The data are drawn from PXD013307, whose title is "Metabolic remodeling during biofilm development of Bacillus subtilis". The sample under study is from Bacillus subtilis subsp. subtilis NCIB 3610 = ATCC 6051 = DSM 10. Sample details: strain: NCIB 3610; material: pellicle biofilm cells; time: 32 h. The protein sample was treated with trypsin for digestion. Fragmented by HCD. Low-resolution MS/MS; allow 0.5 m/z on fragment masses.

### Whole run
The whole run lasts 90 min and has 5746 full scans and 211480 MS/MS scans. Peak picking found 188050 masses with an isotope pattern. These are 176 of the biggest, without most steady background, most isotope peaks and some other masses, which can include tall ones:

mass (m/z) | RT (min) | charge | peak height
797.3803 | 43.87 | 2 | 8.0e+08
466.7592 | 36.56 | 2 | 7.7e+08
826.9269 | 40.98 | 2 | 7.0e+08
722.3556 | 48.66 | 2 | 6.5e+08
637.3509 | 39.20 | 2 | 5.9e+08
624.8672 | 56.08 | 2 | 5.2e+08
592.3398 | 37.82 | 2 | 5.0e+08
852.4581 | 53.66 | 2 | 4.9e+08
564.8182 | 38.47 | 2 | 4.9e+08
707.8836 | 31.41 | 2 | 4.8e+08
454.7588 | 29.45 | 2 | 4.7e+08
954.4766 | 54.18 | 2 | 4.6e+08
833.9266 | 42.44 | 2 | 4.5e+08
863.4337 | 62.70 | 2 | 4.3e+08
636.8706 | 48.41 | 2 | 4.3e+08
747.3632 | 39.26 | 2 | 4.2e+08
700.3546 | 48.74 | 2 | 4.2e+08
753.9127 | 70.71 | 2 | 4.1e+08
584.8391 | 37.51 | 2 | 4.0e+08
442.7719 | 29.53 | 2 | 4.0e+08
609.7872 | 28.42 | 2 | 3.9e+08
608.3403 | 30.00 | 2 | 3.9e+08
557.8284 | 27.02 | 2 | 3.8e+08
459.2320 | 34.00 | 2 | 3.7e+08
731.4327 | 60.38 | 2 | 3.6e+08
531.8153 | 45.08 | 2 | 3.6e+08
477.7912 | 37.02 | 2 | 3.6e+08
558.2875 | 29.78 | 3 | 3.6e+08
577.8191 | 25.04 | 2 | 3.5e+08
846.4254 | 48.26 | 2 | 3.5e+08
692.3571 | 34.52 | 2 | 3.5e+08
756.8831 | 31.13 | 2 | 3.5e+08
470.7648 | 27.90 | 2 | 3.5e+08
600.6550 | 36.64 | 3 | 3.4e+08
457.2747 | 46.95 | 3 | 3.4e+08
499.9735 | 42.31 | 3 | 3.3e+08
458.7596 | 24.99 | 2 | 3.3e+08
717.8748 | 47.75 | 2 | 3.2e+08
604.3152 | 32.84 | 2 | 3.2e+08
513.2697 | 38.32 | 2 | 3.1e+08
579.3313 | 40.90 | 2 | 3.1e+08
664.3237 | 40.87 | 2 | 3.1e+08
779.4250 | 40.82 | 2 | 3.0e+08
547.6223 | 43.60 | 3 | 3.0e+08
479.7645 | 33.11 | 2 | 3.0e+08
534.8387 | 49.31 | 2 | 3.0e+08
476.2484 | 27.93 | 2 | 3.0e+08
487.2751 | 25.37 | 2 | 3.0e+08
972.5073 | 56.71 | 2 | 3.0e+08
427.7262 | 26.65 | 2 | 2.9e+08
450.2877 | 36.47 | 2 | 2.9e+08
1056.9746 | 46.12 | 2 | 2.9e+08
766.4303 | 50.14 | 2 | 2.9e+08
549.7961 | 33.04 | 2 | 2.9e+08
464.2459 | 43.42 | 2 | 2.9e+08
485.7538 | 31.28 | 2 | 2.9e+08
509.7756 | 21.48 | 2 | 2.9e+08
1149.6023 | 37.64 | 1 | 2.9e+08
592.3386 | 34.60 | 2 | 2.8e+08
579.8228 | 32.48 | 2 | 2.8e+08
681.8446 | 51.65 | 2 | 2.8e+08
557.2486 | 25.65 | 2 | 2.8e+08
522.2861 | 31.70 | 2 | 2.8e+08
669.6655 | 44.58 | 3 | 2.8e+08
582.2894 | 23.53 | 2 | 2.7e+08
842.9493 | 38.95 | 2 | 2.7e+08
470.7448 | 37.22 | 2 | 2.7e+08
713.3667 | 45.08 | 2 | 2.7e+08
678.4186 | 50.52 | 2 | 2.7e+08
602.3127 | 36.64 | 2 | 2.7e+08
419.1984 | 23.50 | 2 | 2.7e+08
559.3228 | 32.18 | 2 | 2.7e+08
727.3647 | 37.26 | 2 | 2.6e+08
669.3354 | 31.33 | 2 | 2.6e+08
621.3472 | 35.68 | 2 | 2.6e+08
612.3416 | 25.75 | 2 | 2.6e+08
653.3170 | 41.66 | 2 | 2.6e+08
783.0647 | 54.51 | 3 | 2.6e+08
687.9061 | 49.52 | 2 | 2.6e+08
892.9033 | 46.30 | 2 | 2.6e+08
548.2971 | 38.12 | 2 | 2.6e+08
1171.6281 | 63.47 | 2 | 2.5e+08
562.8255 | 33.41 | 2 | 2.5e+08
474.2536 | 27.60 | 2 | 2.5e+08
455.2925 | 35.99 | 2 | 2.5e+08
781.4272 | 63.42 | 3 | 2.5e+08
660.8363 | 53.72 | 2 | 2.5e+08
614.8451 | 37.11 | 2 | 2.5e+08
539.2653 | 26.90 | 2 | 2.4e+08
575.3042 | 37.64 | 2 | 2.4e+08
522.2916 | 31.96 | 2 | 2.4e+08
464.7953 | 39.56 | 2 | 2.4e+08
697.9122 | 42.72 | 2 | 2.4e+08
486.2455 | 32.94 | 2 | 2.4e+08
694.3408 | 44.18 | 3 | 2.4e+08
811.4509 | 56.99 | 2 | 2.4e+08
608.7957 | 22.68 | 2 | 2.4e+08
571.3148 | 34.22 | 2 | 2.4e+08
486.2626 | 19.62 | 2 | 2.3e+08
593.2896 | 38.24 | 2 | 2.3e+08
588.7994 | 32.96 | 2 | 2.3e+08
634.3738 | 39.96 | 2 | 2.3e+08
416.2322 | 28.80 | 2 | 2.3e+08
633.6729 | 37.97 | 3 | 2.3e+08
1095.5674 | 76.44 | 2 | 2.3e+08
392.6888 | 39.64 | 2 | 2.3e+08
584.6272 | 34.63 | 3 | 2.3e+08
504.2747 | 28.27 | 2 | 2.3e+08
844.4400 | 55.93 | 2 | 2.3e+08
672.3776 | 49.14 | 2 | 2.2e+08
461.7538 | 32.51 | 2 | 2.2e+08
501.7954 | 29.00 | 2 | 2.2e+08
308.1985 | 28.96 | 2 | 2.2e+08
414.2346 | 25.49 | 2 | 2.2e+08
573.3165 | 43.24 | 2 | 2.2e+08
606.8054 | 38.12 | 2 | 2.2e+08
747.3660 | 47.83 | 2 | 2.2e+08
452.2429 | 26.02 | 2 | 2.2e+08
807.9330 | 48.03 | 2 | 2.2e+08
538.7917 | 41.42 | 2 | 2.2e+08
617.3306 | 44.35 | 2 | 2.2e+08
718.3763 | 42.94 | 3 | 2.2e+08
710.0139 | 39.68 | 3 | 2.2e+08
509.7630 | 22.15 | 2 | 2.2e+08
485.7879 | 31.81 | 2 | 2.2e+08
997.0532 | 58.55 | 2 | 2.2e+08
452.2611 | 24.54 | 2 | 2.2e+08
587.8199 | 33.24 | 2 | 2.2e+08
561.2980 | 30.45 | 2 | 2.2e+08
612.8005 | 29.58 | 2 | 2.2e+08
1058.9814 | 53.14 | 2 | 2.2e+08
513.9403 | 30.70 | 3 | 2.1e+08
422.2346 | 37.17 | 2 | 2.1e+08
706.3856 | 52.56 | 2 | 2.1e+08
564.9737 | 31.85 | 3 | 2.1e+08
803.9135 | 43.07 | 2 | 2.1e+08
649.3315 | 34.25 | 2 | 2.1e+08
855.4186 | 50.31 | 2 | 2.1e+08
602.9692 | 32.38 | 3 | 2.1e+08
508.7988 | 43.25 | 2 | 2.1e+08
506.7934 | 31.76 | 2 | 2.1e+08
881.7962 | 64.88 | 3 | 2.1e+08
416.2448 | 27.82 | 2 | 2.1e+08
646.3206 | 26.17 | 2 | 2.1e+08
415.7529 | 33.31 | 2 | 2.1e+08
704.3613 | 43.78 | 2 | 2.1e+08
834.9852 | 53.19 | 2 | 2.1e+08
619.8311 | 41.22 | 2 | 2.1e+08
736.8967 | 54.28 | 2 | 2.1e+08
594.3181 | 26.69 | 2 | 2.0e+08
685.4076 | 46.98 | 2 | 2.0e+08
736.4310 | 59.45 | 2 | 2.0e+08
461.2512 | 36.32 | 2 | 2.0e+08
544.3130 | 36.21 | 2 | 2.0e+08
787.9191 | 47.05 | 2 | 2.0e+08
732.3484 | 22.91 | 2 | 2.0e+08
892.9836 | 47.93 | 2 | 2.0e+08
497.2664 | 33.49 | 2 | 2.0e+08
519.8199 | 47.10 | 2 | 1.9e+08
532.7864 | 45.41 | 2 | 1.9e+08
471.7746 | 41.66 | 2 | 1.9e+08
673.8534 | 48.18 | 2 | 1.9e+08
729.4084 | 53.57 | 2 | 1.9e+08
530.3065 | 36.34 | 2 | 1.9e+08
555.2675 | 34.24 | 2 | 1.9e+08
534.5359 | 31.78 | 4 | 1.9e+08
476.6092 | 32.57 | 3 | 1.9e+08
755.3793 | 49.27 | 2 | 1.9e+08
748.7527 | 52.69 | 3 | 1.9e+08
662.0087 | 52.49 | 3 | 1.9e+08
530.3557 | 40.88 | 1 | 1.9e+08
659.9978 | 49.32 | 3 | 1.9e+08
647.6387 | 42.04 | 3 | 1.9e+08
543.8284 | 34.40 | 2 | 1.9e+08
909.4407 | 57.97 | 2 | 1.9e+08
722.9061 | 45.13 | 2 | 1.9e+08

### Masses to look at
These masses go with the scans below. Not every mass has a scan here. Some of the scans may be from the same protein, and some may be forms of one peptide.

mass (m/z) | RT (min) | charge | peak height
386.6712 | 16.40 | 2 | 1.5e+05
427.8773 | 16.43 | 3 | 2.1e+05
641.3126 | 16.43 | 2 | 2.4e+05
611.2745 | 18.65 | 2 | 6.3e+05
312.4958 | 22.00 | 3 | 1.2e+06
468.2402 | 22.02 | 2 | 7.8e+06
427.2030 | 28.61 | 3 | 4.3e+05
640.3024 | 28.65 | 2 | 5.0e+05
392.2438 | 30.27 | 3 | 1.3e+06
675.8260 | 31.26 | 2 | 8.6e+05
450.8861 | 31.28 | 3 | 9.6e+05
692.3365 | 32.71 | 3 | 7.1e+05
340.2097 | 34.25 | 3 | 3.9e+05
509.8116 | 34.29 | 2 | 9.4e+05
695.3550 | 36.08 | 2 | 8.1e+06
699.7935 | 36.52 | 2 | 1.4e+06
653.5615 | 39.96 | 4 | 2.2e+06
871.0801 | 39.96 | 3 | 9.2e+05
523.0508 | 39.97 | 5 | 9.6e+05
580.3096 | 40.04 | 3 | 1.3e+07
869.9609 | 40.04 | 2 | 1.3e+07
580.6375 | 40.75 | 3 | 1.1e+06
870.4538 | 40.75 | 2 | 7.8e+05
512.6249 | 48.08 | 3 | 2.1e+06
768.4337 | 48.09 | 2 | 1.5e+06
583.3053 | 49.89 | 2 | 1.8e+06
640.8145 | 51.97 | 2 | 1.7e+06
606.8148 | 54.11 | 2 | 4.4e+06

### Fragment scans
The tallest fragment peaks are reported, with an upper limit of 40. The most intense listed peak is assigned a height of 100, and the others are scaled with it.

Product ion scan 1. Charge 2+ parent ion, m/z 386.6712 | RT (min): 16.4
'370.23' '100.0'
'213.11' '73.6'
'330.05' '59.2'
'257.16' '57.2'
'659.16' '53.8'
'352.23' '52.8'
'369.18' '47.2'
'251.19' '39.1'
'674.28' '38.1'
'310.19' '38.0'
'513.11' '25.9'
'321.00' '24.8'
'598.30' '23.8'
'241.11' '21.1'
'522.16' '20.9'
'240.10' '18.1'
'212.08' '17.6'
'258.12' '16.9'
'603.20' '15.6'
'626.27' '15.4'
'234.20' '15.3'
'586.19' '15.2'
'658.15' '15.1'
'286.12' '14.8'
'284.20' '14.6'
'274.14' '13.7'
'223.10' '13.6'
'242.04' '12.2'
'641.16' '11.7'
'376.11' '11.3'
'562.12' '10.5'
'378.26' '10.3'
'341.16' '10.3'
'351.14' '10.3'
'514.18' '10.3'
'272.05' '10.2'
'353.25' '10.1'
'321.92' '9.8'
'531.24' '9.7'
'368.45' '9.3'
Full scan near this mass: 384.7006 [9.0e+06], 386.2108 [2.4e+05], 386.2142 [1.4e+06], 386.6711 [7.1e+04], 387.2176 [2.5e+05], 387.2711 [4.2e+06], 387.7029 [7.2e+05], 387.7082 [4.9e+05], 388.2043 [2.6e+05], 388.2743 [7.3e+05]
Peak identities: -
Putative peptide: no reliable match

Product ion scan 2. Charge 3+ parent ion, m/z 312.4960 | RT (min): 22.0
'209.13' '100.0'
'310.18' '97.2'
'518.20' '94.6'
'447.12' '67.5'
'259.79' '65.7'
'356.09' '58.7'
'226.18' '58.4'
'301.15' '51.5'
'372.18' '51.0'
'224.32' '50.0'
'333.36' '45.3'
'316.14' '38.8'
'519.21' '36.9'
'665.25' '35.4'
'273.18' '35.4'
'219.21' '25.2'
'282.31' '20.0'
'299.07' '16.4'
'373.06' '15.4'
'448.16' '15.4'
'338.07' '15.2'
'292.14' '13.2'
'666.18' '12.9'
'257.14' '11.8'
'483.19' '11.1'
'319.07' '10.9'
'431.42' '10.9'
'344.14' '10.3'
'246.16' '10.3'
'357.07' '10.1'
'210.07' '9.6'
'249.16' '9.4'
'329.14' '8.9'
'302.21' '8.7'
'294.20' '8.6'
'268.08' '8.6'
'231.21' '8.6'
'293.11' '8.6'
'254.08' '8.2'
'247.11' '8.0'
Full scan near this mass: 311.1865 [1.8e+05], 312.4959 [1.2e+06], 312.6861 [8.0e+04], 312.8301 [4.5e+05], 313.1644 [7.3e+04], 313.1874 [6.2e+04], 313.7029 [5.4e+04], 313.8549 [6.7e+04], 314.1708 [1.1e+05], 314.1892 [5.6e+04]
Peak identities: y2 +YK = 310.18; y3 +H = 447.12; y4 +A = 518.20; y4++ = 259.79; y5 +F = 665.25; y5++ = 333.36; y2-H2O = 292.14; b3-NH3 = 254.08; y3 iso1 = 448.16; y4 iso1 = 519.21; y5 iso1 = 666.18
Putative peptide: GNVFAHYK (very likely, 95%)
From: Uncharacterized MFS-type transporter YvmA (yvmA, O34307)

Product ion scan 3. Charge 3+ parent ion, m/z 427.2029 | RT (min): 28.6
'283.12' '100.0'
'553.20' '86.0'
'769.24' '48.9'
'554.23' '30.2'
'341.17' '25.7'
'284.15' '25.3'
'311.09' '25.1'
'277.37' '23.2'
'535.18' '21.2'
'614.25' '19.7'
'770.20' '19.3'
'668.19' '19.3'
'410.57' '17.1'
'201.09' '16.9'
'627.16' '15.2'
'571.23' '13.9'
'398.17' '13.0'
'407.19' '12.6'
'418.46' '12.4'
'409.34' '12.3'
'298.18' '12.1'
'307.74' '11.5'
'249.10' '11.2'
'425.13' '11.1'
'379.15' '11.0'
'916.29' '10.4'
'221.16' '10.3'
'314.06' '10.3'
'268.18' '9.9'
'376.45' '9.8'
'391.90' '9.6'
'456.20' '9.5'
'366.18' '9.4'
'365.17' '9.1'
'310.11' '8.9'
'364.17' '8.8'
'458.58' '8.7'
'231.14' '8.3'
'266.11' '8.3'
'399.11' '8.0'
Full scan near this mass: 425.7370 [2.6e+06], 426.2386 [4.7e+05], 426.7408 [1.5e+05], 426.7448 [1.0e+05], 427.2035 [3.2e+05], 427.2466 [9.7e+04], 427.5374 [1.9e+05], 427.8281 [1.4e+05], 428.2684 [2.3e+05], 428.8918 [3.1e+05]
Peak identities: y2 +HK = 284.15; y3 +G = 341.17; y4 +D = 456.20; y5 +P = 553.20; y5++ = 277.37; y6 +D = 668.19; y7 +T = 769.24; y8 +F = 916.29; y8++ = 458.58; b2 +SI = 201.09; b3 +Y = 364.17; y2-H2O = 266.11; y5-H2O = 535.18; y5 iso1 = 554.23; y7 iso1 = 770.20
Putative peptide: SIYFTDPDGHK (near certain, 99%)
From: Metallothiol transferase FosB (fosB, O31817)

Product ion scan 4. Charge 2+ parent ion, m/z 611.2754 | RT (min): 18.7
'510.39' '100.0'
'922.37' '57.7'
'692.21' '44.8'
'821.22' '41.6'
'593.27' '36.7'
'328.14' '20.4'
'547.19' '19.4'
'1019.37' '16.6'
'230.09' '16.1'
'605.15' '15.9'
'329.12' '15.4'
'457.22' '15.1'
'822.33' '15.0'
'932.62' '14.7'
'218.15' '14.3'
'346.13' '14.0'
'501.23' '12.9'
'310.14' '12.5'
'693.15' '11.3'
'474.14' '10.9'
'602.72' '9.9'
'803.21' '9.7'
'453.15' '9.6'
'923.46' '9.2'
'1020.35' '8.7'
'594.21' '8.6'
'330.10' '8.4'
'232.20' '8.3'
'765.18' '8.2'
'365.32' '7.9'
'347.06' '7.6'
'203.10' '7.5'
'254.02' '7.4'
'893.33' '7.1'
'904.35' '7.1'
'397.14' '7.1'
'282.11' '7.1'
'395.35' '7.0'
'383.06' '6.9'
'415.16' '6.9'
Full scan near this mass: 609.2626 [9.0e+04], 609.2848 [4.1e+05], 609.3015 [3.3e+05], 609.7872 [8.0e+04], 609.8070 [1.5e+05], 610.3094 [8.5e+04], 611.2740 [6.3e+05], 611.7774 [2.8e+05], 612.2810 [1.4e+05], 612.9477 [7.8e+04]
Peak identities: y2 +AK = 218.15; y3 +Q = 346.13; y4 +Q = 474.14; y5 +M = 605.15; y6 +S = 692.21; y7 +E = 821.22; y8 +T = 922.37; y9 +P = 1019.37; y9++ = 510.39; b2 +DS = 203.10; y3-H2O = 328.14; y4-NH3 = 457.22; y7-H2O = 803.21; y8-H2O = 904.35; y9-H2O++ = 501.23; b3-H2O = 282.11; b4-H2O = 383.06; y6 iso1 = 693.15; y7 iso1 = 822.33; y8 iso1 = 923.46; y9 iso1 = 1020.35
Putative peptide: DSPTESMQQAK (near certain, 99%)
From: Uncharacterized MFS-type transporter YvmA (yvmA, O34307)

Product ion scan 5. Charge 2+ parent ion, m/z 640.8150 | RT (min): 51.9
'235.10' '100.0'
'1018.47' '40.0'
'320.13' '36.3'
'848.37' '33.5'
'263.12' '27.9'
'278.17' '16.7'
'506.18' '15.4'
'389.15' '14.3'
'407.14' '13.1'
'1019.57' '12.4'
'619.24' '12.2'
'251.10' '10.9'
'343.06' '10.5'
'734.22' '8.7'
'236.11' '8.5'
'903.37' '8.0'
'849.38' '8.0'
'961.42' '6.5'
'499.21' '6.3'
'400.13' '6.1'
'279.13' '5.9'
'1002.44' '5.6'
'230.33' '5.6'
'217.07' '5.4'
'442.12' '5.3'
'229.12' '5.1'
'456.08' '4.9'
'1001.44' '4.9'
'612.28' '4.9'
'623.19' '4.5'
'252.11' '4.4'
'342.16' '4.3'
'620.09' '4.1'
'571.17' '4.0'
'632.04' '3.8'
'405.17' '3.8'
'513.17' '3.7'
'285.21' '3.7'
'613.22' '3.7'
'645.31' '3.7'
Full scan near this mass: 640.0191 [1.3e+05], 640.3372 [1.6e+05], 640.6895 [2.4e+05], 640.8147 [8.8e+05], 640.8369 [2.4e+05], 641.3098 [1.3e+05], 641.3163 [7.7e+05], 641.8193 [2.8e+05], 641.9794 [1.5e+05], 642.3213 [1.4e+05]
Peak identities: y2 +MK = 278.17; y3 +E = 407.14; y4 +V = 506.18; y5 +I = 619.24; y6 +D = 734.22; y7 +N = 848.37; y8 +L = 961.42; y9 +G = 1018.47; b2 +DF = 263.12; b3 +G = 320.13; y3-H2O = 389.15; y9-NH3 = 1001.44; b6-NH3 = 645.31; a2 = 235.10; a4 = 405.17; y5 iso1 = 620.09; y7 iso1 = 849.38; y9 iso1 = 1019.57
Putative peptide: DFGLNDIVEMK (near certain, 99%)
From: Uncharacterized protein YyzM (yyzM, C0H3V8)

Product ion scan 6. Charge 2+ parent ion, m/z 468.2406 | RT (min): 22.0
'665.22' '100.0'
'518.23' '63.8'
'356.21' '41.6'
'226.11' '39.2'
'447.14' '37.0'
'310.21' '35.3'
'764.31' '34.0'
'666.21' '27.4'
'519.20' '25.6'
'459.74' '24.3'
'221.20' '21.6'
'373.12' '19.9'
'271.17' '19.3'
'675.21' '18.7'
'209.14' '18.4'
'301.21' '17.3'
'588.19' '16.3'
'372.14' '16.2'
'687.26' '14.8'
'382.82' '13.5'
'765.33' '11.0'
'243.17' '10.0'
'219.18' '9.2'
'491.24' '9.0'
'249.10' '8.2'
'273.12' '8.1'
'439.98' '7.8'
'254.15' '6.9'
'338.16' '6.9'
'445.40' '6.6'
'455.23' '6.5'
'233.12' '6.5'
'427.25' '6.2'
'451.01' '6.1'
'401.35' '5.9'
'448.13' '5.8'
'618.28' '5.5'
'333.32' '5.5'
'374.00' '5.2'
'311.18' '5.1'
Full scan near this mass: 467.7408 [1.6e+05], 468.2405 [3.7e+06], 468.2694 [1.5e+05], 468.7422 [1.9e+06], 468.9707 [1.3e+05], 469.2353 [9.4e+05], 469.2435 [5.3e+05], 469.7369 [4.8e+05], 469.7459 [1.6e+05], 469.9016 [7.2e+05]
Same neutral mass as scan 2, in a different charge state and at about the same time. Shared peaks include that scan's y2, y3, y4, y5 and y5++.
Peak identities: y2 +YK = 310.21; y3 +H = 447.14; y4 +A = 518.23; y5 +F = 665.22; y5++ = 333.32; y6 +V = 764.31; y6++ = 382.82; b3 +GNV = 271.17; b3-NH3 = 254.15; a3 = 243.17; y3 iso1 = 448.13; y4 iso1 = 519.20; y5 iso1 = 666.21; y6 iso1 = 765.33
Putative peptide: GNVFAHYK (near certain, 99%)
From: Uncharacterized MFS-type transporter YvmA (yvmA, O34307)

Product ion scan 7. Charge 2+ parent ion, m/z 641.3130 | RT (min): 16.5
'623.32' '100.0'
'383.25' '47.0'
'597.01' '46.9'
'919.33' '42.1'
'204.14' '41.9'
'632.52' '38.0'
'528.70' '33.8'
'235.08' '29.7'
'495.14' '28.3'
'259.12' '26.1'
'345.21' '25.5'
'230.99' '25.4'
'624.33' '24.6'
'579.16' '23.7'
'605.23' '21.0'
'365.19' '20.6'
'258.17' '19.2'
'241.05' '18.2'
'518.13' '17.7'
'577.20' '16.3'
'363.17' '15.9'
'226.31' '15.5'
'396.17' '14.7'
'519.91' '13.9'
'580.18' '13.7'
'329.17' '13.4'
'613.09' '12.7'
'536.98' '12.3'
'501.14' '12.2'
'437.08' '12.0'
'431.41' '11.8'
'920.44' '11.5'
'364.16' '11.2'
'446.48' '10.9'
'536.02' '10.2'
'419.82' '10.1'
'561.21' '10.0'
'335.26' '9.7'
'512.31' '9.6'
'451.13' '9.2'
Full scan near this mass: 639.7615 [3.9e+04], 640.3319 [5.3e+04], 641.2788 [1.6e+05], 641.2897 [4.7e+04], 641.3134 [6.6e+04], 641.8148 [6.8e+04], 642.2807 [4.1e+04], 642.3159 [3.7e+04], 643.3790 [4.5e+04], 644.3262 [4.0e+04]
Peak identities: y5 = 605.23; y8 +PC[+57.0215]G = 919.33; y9++ +H = 528.70; y10++ +P = 577.20; b2 +KP = 226.31; b3 +H = 363.17; b3-H2O = 345.21; a3 = 335.26; p-H2O++ = 632.52; y8 iso1 = 920.44
Putative peptide: KPHPC[+57.0215]GANSWK (near certain, 99%)
From: Uncharacterized protein YyzM (yyzM, C0H3V8)

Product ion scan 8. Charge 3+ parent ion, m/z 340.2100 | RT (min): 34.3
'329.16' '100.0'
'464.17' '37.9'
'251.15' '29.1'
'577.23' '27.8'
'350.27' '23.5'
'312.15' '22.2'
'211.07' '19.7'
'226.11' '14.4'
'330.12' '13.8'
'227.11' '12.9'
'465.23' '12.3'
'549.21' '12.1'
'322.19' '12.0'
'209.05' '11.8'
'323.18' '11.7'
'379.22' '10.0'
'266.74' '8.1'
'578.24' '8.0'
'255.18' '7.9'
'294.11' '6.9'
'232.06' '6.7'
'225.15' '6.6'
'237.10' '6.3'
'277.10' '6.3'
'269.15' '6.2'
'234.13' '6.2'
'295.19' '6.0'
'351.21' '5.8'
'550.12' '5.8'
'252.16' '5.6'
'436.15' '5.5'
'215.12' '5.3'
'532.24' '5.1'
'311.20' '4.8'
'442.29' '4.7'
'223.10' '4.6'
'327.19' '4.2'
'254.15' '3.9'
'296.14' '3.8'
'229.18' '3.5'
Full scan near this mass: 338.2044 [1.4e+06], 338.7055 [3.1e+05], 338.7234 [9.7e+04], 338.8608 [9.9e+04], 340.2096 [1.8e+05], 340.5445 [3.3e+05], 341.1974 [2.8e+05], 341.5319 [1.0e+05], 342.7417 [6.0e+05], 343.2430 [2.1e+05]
Peak identities: y2 +GR = 232.06; y3 +P = 329.16; y4 +L = 442.29; b2 +LH = 251.15; b3 +V = 350.27; b4 +N = 464.17; b5 +I = 577.23; y3-NH3 = 312.15; a2 = 223.10; a3 = 322.19; b3 iso1 = 351.21; b4 iso1 = 465.23; b5 iso1 = 578.24
Putative peptide: LHVNILPGR (near certain, 99%)
From: Metallothiol transferase FosB (fosB, O31817)

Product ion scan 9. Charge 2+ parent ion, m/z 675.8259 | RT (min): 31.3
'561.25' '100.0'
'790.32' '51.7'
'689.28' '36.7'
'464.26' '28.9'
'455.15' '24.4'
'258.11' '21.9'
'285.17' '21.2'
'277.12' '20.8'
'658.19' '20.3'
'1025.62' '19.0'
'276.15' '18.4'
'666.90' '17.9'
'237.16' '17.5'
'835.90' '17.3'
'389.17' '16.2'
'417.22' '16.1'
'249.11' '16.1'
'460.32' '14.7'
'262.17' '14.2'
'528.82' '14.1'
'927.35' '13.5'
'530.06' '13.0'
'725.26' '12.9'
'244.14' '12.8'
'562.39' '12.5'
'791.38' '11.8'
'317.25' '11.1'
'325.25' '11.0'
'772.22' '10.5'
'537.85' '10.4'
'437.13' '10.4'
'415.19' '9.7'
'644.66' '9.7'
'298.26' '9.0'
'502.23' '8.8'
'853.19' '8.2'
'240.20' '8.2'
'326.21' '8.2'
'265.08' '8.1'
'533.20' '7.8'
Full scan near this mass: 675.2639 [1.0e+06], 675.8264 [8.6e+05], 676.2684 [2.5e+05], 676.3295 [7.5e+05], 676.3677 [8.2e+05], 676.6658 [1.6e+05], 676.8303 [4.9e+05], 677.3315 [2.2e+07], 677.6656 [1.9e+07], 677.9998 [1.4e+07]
Peak identities: y6 = 689.28; y7 +T = 790.32; y8 +H = 927.35; y8++ = 464.26; y9++ +F = 537.85; b2 +FE = 277.12; b4 +FH = 561.25; a2 = 249.11; a4 = 533.20; p-H2O++ = 666.90; b4 iso1 = 562.39; y7 iso1 = 791.38
Putative peptide: FEFHTGTLQDR (very likely, 90%)
From: Metallothiol transferase FosB (fosB, O31817)

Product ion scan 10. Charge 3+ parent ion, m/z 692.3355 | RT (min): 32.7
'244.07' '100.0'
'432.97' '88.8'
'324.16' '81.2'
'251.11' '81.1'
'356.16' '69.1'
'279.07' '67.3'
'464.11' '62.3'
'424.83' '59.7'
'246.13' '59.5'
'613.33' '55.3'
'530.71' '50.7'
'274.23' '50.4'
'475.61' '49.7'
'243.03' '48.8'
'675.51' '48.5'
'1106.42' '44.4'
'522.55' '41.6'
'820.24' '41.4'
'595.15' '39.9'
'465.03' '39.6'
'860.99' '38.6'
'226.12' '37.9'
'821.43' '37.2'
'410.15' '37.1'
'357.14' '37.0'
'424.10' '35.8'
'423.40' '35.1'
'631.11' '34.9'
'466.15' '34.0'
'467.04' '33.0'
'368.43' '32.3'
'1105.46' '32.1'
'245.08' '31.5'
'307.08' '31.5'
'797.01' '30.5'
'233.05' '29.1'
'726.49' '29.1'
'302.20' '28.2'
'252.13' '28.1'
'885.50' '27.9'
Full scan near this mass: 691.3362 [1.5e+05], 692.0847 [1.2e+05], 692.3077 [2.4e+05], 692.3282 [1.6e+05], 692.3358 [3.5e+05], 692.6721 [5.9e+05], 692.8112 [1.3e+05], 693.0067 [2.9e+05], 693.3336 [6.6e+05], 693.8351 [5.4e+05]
Peak identities: y3 +HLS = 356.16; y5 +EQ = 613.33; y6 +I = 726.49; b2 +WH = 324.16; b7++ = 432.97; b12++ = 675.51
Putative peptide: WHTSHSQITEAAIEQHLS (near certain, 99%)
From: Monothiol bacilliredoxin BrxC (brxC, P39914)

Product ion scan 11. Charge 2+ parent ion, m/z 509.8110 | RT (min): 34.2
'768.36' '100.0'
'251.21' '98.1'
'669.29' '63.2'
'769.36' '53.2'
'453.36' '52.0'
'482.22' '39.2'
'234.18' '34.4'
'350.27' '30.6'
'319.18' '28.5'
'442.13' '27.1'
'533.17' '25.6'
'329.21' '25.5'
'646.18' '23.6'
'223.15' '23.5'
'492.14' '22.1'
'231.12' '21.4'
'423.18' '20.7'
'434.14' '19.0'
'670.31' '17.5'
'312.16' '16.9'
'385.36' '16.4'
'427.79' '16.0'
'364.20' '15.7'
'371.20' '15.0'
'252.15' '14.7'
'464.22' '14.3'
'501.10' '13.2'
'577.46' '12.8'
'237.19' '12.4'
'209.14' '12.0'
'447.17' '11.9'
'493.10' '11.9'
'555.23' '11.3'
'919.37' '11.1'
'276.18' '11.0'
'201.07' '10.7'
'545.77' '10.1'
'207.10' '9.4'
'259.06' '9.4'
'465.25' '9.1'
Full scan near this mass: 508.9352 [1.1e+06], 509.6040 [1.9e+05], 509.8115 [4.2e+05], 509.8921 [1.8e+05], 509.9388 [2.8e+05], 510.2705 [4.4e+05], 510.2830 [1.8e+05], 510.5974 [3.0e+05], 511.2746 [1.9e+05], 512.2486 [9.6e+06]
Same neutral mass as scan 8, at another charge and at about the same time. Shared peaks include that scan's b2, b3, b4, b5, y3 and y4.
Peak identities: y3 +PGR = 329.21; y4 +L = 442.13; y5 +I = 555.23; y6 +N = 669.29; y7 +V = 768.36; y8++ +H = 453.36; b2 +LH = 251.21; b3 +V = 350.27; b4 +N = 464.22; b5 +I = 577.46; y3-NH3 = 312.16; b4-NH3 = 447.17; a2 = 223.15; p-H2O++ = 501.10; y6 iso1 = 670.31; y7 iso1 = 769.36
Putative peptide: LHVNILPGR (near certain, 99%)
From: Metallothiol transferase FosB (fosB, O31817)

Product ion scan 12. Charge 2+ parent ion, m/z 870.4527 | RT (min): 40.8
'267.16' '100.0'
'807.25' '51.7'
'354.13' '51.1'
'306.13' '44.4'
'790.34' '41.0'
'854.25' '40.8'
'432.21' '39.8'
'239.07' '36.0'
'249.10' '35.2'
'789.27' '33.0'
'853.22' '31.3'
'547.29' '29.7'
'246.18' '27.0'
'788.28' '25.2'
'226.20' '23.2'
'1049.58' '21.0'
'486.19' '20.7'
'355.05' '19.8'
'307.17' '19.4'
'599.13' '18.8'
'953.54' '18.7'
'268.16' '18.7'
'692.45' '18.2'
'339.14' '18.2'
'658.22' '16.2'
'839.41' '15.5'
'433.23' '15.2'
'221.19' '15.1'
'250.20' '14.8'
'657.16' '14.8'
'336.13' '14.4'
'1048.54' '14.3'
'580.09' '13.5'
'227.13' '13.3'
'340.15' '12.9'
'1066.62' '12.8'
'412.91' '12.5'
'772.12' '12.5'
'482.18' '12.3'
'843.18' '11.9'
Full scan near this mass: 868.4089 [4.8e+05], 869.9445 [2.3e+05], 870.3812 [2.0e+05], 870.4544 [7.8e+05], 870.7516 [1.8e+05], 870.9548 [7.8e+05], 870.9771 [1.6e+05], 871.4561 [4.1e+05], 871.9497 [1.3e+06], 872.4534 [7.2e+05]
Peak identities: y2 +VK = 246.18; y4 +GE = 432.21; y5 +N[+0.9840] = 547.29; y7 +IQ = 788.28; y9 +FI = 1048.54; b2 +HE = 267.16; b3 +S = 354.13; b6 +PQI = 692.45; b7 +F = 839.41; y6-NH3 = 658.22; b2-H2O = 249.10; b3-H2O = 336.13; a2 = 239.07
Putative peptide: HESPQIFIIQN[+0.9840]GEVK (near certain, 98%)
From: Monothiol bacilliredoxin BrxC (brxC, P39914)

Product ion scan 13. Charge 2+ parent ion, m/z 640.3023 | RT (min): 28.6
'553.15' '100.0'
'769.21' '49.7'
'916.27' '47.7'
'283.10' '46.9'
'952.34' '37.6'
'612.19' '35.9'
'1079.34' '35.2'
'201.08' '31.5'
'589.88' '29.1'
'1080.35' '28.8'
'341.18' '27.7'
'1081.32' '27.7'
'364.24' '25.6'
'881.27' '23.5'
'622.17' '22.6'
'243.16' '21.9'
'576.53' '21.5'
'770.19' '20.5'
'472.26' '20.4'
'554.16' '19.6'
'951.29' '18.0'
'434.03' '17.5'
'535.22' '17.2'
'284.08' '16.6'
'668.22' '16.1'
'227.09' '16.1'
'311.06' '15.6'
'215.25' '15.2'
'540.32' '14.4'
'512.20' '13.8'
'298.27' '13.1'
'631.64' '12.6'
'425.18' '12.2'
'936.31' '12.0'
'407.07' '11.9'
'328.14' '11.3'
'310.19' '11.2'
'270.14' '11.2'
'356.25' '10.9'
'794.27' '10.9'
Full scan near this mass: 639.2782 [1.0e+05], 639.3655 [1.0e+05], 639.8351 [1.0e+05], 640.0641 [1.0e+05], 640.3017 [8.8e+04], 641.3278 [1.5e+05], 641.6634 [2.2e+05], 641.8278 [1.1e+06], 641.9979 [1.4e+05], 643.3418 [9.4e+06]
Same neutral mass as scan 3, at another charge and at about the same time. Recurring here: that scan's b2, b3, y2, y3, y5, y6, y7 and y8.
Peak identities: y2 +HK = 284.08; y3 +G = 341.18; y5 +PD = 553.15; y6 +D = 668.22; y7 +T = 769.21; y8 +F = 916.27; y9 +Y = 1079.34; y9++ = 540.32; b2 +SI = 201.08; b3 +Y = 364.24; b5 +FT = 612.19; y5 iso1 = 554.16; y7 iso1 = 770.19; y9 iso1 = 1080.35
Putative peptide: SIYFTDPDGHK (near certain, 99%)
From: Metallothiol transferase FosB (fosB, O31817)

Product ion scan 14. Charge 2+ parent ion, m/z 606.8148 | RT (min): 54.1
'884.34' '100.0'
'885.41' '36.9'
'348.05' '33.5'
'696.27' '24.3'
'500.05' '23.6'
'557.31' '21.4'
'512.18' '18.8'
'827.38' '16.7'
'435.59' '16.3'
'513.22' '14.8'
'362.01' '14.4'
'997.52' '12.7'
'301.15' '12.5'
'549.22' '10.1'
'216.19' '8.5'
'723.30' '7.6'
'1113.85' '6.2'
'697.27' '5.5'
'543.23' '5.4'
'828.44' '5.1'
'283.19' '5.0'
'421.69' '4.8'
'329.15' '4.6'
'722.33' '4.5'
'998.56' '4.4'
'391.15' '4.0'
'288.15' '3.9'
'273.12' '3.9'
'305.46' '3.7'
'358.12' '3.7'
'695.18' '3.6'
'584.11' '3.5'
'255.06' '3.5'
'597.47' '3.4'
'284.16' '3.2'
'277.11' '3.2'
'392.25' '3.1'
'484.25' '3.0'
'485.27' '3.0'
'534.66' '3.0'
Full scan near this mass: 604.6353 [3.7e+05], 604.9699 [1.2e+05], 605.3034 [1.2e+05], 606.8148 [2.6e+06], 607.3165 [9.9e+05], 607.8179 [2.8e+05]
Peak identities: y2 +IR = 288.15; y4 +NF = 549.22; y5 +F = 696.27; y6 +M = 827.38; y7 +G = 884.34; y8 +I = 997.52; y9++ +A = 534.66; b3 +GSA = 216.19; b4 +I = 329.15; a4 = 301.15; a5 = 358.12; y5 iso1 = 697.27; y6 iso1 = 828.44; y7 iso1 = 885.41; y8 iso1 = 998.56
Putative peptide: GSAIGMFNFIR (near certain, 99%)
From: Uncharacterized MFS-type transporter YvmA (yvmA, O34307)

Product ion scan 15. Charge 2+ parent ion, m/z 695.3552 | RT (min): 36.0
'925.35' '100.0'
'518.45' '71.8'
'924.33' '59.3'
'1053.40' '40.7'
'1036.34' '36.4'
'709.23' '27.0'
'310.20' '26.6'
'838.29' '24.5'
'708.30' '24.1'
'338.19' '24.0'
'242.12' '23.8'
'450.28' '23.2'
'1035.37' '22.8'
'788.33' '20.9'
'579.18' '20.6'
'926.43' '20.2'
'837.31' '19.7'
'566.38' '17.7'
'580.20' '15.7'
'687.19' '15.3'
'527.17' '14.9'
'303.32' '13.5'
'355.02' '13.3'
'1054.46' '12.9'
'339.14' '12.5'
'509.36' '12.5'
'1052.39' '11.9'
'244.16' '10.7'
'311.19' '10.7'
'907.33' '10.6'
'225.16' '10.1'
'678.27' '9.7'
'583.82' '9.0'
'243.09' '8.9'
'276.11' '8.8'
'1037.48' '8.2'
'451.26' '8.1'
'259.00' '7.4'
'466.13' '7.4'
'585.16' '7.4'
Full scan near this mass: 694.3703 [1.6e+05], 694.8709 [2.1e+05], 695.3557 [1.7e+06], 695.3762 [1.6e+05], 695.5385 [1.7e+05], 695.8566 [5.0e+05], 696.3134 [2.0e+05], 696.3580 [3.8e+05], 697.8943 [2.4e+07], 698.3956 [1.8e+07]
Peak identities: y2 +KR = 303.32; y3 +F = 450.28; y4 +E = 579.18; y5 +E = 708.30; y6 +E = 837.31; y7 +S = 924.33; y8 +Q = 1052.39; b2 +[-17.0265]-QL = 225.16; b3 +I = 338.19; b4 +Q = 466.13; y7-NH3 = 907.33; y8-NH3 = 1035.37; a3 = 310.20; y3 iso1 = 451.26
Putative peptide: [-17.0265]-QLIQSEEEFKR (near certain, 99%)
From: Monothiol bacilliredoxin BrxC (brxC, P39914)

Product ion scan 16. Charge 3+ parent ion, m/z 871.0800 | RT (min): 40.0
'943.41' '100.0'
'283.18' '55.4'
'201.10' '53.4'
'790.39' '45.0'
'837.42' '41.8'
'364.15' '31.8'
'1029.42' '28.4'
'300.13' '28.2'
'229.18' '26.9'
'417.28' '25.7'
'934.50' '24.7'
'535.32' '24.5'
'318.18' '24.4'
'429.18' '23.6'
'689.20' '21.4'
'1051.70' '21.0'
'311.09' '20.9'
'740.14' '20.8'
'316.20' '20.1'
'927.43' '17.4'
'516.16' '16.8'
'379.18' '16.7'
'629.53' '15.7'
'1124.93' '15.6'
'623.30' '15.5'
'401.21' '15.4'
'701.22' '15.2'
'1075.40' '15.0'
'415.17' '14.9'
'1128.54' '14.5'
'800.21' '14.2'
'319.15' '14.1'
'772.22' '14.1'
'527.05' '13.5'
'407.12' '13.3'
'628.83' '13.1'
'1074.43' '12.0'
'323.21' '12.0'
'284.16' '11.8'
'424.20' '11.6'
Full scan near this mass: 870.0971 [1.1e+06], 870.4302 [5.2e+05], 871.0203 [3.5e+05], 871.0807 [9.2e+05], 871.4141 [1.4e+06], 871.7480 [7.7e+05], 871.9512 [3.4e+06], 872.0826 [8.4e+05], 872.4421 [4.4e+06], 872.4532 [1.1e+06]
Relative to scan 9, the neutral mass is about 1260.58 Da heavier. Recurring here: scan 9's y6, y7 and y8.
Peak identities: y6 = 689.20; y7 +T = 790.39; y8 +H = 927.43; y9 +F = 1074.43; y12++ +KFE = 740.14; y16++ = 943.41; y18+++ +TD = 701.22; y19++ +F = 1124.93; b2 +SI = 201.10; b3 +Y = 364.15; y3-NH3 = 401.21
Putative peptide: SIYFTDPDGHKFEFHTGTLQDR (very likely, 90%)
From: Metallothiol transferase FosB (fosB, O31817)

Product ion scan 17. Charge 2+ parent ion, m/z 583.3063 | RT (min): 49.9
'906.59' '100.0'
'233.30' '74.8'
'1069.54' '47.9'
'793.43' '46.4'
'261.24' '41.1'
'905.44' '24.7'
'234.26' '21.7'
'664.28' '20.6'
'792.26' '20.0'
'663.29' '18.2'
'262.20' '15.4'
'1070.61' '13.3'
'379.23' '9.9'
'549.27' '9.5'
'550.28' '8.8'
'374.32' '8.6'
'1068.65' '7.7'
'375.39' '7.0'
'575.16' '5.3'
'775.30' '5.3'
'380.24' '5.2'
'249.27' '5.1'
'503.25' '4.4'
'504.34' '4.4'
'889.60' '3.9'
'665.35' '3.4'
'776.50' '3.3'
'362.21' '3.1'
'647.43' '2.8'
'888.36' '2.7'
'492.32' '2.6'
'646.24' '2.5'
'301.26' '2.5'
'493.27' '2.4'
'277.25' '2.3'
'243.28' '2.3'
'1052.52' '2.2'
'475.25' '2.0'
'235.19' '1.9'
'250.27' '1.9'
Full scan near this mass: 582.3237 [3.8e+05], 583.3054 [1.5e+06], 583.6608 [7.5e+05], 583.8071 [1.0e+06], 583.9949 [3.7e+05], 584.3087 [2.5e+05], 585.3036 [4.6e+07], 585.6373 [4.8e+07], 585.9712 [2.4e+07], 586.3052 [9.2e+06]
Peak identities: -
Putative peptide: unknown

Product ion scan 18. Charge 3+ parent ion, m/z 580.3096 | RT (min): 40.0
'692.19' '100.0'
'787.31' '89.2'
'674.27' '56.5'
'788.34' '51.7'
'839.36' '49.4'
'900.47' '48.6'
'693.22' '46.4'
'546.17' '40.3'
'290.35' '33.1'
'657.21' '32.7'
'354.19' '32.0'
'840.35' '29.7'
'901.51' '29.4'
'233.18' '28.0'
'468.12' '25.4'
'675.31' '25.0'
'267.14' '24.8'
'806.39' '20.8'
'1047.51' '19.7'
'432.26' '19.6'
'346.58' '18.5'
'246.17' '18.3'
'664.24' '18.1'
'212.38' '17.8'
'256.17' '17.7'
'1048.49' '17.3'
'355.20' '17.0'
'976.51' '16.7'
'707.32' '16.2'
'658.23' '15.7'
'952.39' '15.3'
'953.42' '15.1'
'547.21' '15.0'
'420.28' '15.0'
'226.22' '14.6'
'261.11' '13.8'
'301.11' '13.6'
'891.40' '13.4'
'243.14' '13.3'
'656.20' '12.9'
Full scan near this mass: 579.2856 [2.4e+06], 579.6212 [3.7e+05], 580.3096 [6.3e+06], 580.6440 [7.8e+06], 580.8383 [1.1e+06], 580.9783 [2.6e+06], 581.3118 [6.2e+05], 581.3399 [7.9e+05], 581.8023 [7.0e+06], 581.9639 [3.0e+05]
Against scan 12, this peptide measures about 0.98 Da lighter. The peaks in common include that scan's b2, b3, b6, b7, y2 and y4.
Peak identities: y2 +VK = 246.17; y4 +GE = 432.26; y5 +N = 546.17; y6 +Q = 674.27; y7 +I = 787.31; y8 +I = 900.47; y9 +F = 1047.51; b2 +HE = 267.14; b3 +S = 354.19; b4++ +P = 226.22; b5++ +Q = 290.35; b6 +I = 692.19; b6++ = 346.58; b7 +F = 839.36; b7++ = 420.28; b8 +I = 952.39; y6-H2O = 656.20; a6 = 664.24; y5 iso1 = 547.21; b6 iso1 = 693.22; y7 iso1 = 788.34; b7 iso1 = 840.35; y8 iso1 = 901.51
Putative peptide: HESPQIFIIQNGEVK (near certain, 99%)
From: Monothiol bacilliredoxin BrxC (brxC, P39914)

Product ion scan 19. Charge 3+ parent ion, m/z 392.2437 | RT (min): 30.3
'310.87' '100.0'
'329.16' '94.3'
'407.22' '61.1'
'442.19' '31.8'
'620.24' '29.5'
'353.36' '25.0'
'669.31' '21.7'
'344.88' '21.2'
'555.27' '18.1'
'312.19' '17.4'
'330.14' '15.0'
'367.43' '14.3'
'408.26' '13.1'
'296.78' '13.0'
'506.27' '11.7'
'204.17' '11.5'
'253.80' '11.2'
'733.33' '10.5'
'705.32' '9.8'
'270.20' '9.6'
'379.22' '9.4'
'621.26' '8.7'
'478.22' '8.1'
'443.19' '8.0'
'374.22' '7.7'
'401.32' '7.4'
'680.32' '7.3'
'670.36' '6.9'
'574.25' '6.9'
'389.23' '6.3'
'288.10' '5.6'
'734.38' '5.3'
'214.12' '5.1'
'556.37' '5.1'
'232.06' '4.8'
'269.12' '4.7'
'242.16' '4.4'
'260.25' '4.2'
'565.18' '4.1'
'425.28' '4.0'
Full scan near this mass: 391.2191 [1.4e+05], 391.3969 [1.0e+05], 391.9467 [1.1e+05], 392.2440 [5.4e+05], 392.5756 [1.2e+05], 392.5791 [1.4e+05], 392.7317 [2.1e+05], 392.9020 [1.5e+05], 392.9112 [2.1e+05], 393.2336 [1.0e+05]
Relative to scan 8, the neutral mass is about 156.10 Da heavier. Shared peaks include scan 8's y2, y3 and y4. Shifted by that mass: that scan's b2 to 407.22 (b3 here), b3 to 506.27 (b4 here), b4 to 620.24 (b5 here), b5 to 733.33 (b6 here).
Peak identities: y2 +GR = 232.06; y3 +P = 329.16; y4 +L = 442.19; y5 +I = 555.27; y6 +N = 669.31; b2 +RL = 270.20; b3 +H = 407.22; b3++ = 204.17; b4 +V = 506.27; b4++ = 253.80; b5 +N = 620.24; b5++ = 310.87; b6 +I = 733.33; b6++ = 367.43; y2-H2O = 214.12; y3-NH3 = 312.19; b3-H2O = 389.23; a2 = 242.16; a3 = 379.22; a4 = 478.22; b3 iso1 = 408.26; y4 iso1 = 443.19; y5 iso1 = 556.37; b5 iso1 = 621.26; y6 iso1 = 670.36; b6 iso1 = 734.38
Putative peptide: RLHVNILPGR (near certain, 99%)
From: Metallothiol transferase FosB (fosB, O31817)

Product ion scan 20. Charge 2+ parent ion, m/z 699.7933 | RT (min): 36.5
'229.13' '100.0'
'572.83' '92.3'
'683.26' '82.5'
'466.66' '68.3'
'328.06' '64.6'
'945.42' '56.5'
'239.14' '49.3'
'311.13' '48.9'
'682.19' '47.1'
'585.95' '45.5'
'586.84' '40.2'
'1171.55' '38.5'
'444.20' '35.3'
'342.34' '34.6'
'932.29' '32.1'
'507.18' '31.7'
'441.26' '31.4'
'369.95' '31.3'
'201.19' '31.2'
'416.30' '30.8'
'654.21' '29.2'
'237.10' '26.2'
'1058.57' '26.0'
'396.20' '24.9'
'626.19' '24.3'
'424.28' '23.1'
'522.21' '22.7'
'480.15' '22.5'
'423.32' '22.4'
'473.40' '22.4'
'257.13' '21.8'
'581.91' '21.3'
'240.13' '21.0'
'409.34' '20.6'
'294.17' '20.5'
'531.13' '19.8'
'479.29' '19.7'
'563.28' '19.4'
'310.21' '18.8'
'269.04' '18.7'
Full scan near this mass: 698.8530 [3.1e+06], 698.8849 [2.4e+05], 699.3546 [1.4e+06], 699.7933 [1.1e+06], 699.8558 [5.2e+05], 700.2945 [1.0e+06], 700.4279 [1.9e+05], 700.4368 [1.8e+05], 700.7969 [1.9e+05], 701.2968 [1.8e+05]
Peak identities: y2 +AF = 237.10; b2 +TH = 239.14; b4 +MH = 507.18; b5 +F = 654.21; b6++ +Y = 409.34; b7 +D = 932.29; b7++ = 466.66; b8++ +E = 531.13; b9++ +T = 581.91; a4 = 479.29; a5 = 626.19
Putative peptide: THMHFYDETAF (near certain, 99%)
From: Metallothiol transferase FosB (fosB, O31817)

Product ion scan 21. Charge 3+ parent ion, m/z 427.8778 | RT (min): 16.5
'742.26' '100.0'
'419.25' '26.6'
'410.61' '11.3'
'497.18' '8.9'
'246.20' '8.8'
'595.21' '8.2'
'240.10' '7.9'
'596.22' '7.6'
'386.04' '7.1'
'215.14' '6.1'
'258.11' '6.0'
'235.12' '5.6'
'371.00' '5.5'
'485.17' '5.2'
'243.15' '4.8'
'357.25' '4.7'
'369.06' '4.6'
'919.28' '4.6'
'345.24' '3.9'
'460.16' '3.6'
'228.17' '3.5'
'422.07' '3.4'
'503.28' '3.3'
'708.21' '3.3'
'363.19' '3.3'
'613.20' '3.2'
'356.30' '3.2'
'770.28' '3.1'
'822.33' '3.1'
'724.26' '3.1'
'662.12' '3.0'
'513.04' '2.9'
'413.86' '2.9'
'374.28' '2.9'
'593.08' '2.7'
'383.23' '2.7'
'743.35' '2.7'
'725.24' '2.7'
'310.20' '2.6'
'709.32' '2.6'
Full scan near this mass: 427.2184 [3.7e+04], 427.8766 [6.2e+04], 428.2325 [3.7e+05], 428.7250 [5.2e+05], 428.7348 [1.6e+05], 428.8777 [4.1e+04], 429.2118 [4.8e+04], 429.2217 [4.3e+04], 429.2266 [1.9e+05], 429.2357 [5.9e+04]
Peak identities: y6 = 662.12; y7 +C[+57.0215] = 822.33; y8 +P = 919.28; b3 +KPH = 363.19
Putative peptide: KPHPC[+57.0215]GANSWK (very likely, 90%)
From: Uncharacterized protein YyzM (yyzM, C0H3V8)

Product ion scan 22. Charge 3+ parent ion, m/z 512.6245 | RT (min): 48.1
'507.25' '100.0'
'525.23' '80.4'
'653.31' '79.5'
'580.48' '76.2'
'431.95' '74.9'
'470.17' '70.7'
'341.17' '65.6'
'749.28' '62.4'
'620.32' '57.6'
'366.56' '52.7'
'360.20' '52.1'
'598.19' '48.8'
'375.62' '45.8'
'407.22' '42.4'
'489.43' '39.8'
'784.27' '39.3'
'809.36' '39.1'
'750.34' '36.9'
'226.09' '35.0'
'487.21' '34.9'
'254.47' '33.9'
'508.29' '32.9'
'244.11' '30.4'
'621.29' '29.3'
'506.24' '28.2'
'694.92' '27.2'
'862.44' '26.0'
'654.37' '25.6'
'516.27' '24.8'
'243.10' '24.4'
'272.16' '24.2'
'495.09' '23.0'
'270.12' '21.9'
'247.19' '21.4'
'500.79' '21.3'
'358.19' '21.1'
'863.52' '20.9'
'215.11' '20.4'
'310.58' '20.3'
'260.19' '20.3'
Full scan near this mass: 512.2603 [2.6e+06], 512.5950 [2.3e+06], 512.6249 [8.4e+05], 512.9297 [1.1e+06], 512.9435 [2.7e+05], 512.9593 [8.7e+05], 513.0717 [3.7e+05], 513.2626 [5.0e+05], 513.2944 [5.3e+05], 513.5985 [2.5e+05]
Peak identities: y2 +LK = 260.19; y3 +F = 407.22; y4 +V = 506.24; y5 +F = 653.31; y7 +GV = 809.36; b2 +RI = 270.12; b3 +A = 341.17; b4 +E = 470.17; b7 +QEG = 784.27; b9++ +VF = 516.27; y2-NH3 = 243.10; b5 or y10++ = 598.19; y5 iso1 = 654.37
Putative peptide: RIAEQEGVFVFLK (near certain, 99%)
From: Monothiol bacilliredoxin BrxC (brxC, P39914)

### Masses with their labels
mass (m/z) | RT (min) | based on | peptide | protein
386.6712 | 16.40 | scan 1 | not assigned | -
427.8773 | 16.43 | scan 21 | KPHPC[+57.0215]GANSWK | yyzM
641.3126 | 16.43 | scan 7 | KPHPC[+57.0215]GANSWK | yyzM
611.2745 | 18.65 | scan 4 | DSPTESMQQAK | yvmA
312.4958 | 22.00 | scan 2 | GNVFAHYK | yvmA
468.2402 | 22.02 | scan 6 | GNVFAHYK | yvmA
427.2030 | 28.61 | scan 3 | SIYFTDPDGHK | fosB
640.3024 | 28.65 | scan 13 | SIYFTDPDGHK | fosB
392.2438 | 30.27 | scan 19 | RLHVNILPGR | fosB
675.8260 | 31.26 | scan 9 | FEFHTGTLQDR | fosB
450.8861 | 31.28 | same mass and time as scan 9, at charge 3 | FEFHTGTLQDR | fosB
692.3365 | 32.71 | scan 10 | WHTSHSQITEAAIEQHLS | brxC
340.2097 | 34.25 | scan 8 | LHVNILPGR | fosB
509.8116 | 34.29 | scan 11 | LHVNILPGR | fosB
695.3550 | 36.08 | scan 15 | [-17.0265]-QLIQSEEEFKR | brxC
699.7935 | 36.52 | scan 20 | THMHFYDETAF | fosB
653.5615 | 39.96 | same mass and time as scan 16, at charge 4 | SIYFTDPDGHKFEFHTGTLQDR | fosB
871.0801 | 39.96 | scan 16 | SIYFTDPDGHKFEFHTGTLQDR | fosB
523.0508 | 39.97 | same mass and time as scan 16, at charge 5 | SIYFTDPDGHKFEFHTGTLQDR | fosB
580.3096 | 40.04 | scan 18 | HESPQIFIIQNGEVK | brxC
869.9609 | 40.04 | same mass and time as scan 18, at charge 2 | HESPQIFIIQNGEVK | brxC
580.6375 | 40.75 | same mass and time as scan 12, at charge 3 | HESPQIFIIQN[+0.9840]GEVK | brxC
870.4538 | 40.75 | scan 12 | HESPQIFIIQN[+0.9840]GEVK | brxC
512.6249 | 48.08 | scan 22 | RIAEQEGVFVFLK | brxC
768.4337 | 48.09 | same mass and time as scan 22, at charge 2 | RIAEQEGVFVFLK | brxC
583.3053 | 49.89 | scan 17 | not assigned | -
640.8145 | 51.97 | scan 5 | DFGLNDIVEMK | yyzM
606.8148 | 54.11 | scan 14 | GSAIGMFNFIR | yvmA

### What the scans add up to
- Scans 2, 4, 6 and 14: 3 peptides of Uncharacterized MFS-type transporter YvmA (yvmA, O34307). These scans cover residues 188-206 and 337-347 of its 403 residues.
- Scans 3, 8, 9, 11, 13, 16, 19 and 20: 6 peptides of Metallothiol transferase FosB (fosB, O31817). These scans cover residues 86-95, 104-125 and 134-144 of its 144 residues.
- Scans 5, 7 and 21: 2 peptides of Uncharacterized protein YyzM (yyzM, C0H3V8). These scans cover residues 5-26 of its 68 residues.
- Scans 10, 12, 15, 18 and 22: 4 peptides of Monothiol bacilliredoxin BrxC (brxC, P39914). These scans cover residues 4-26 and 76-108 of its 108 residues.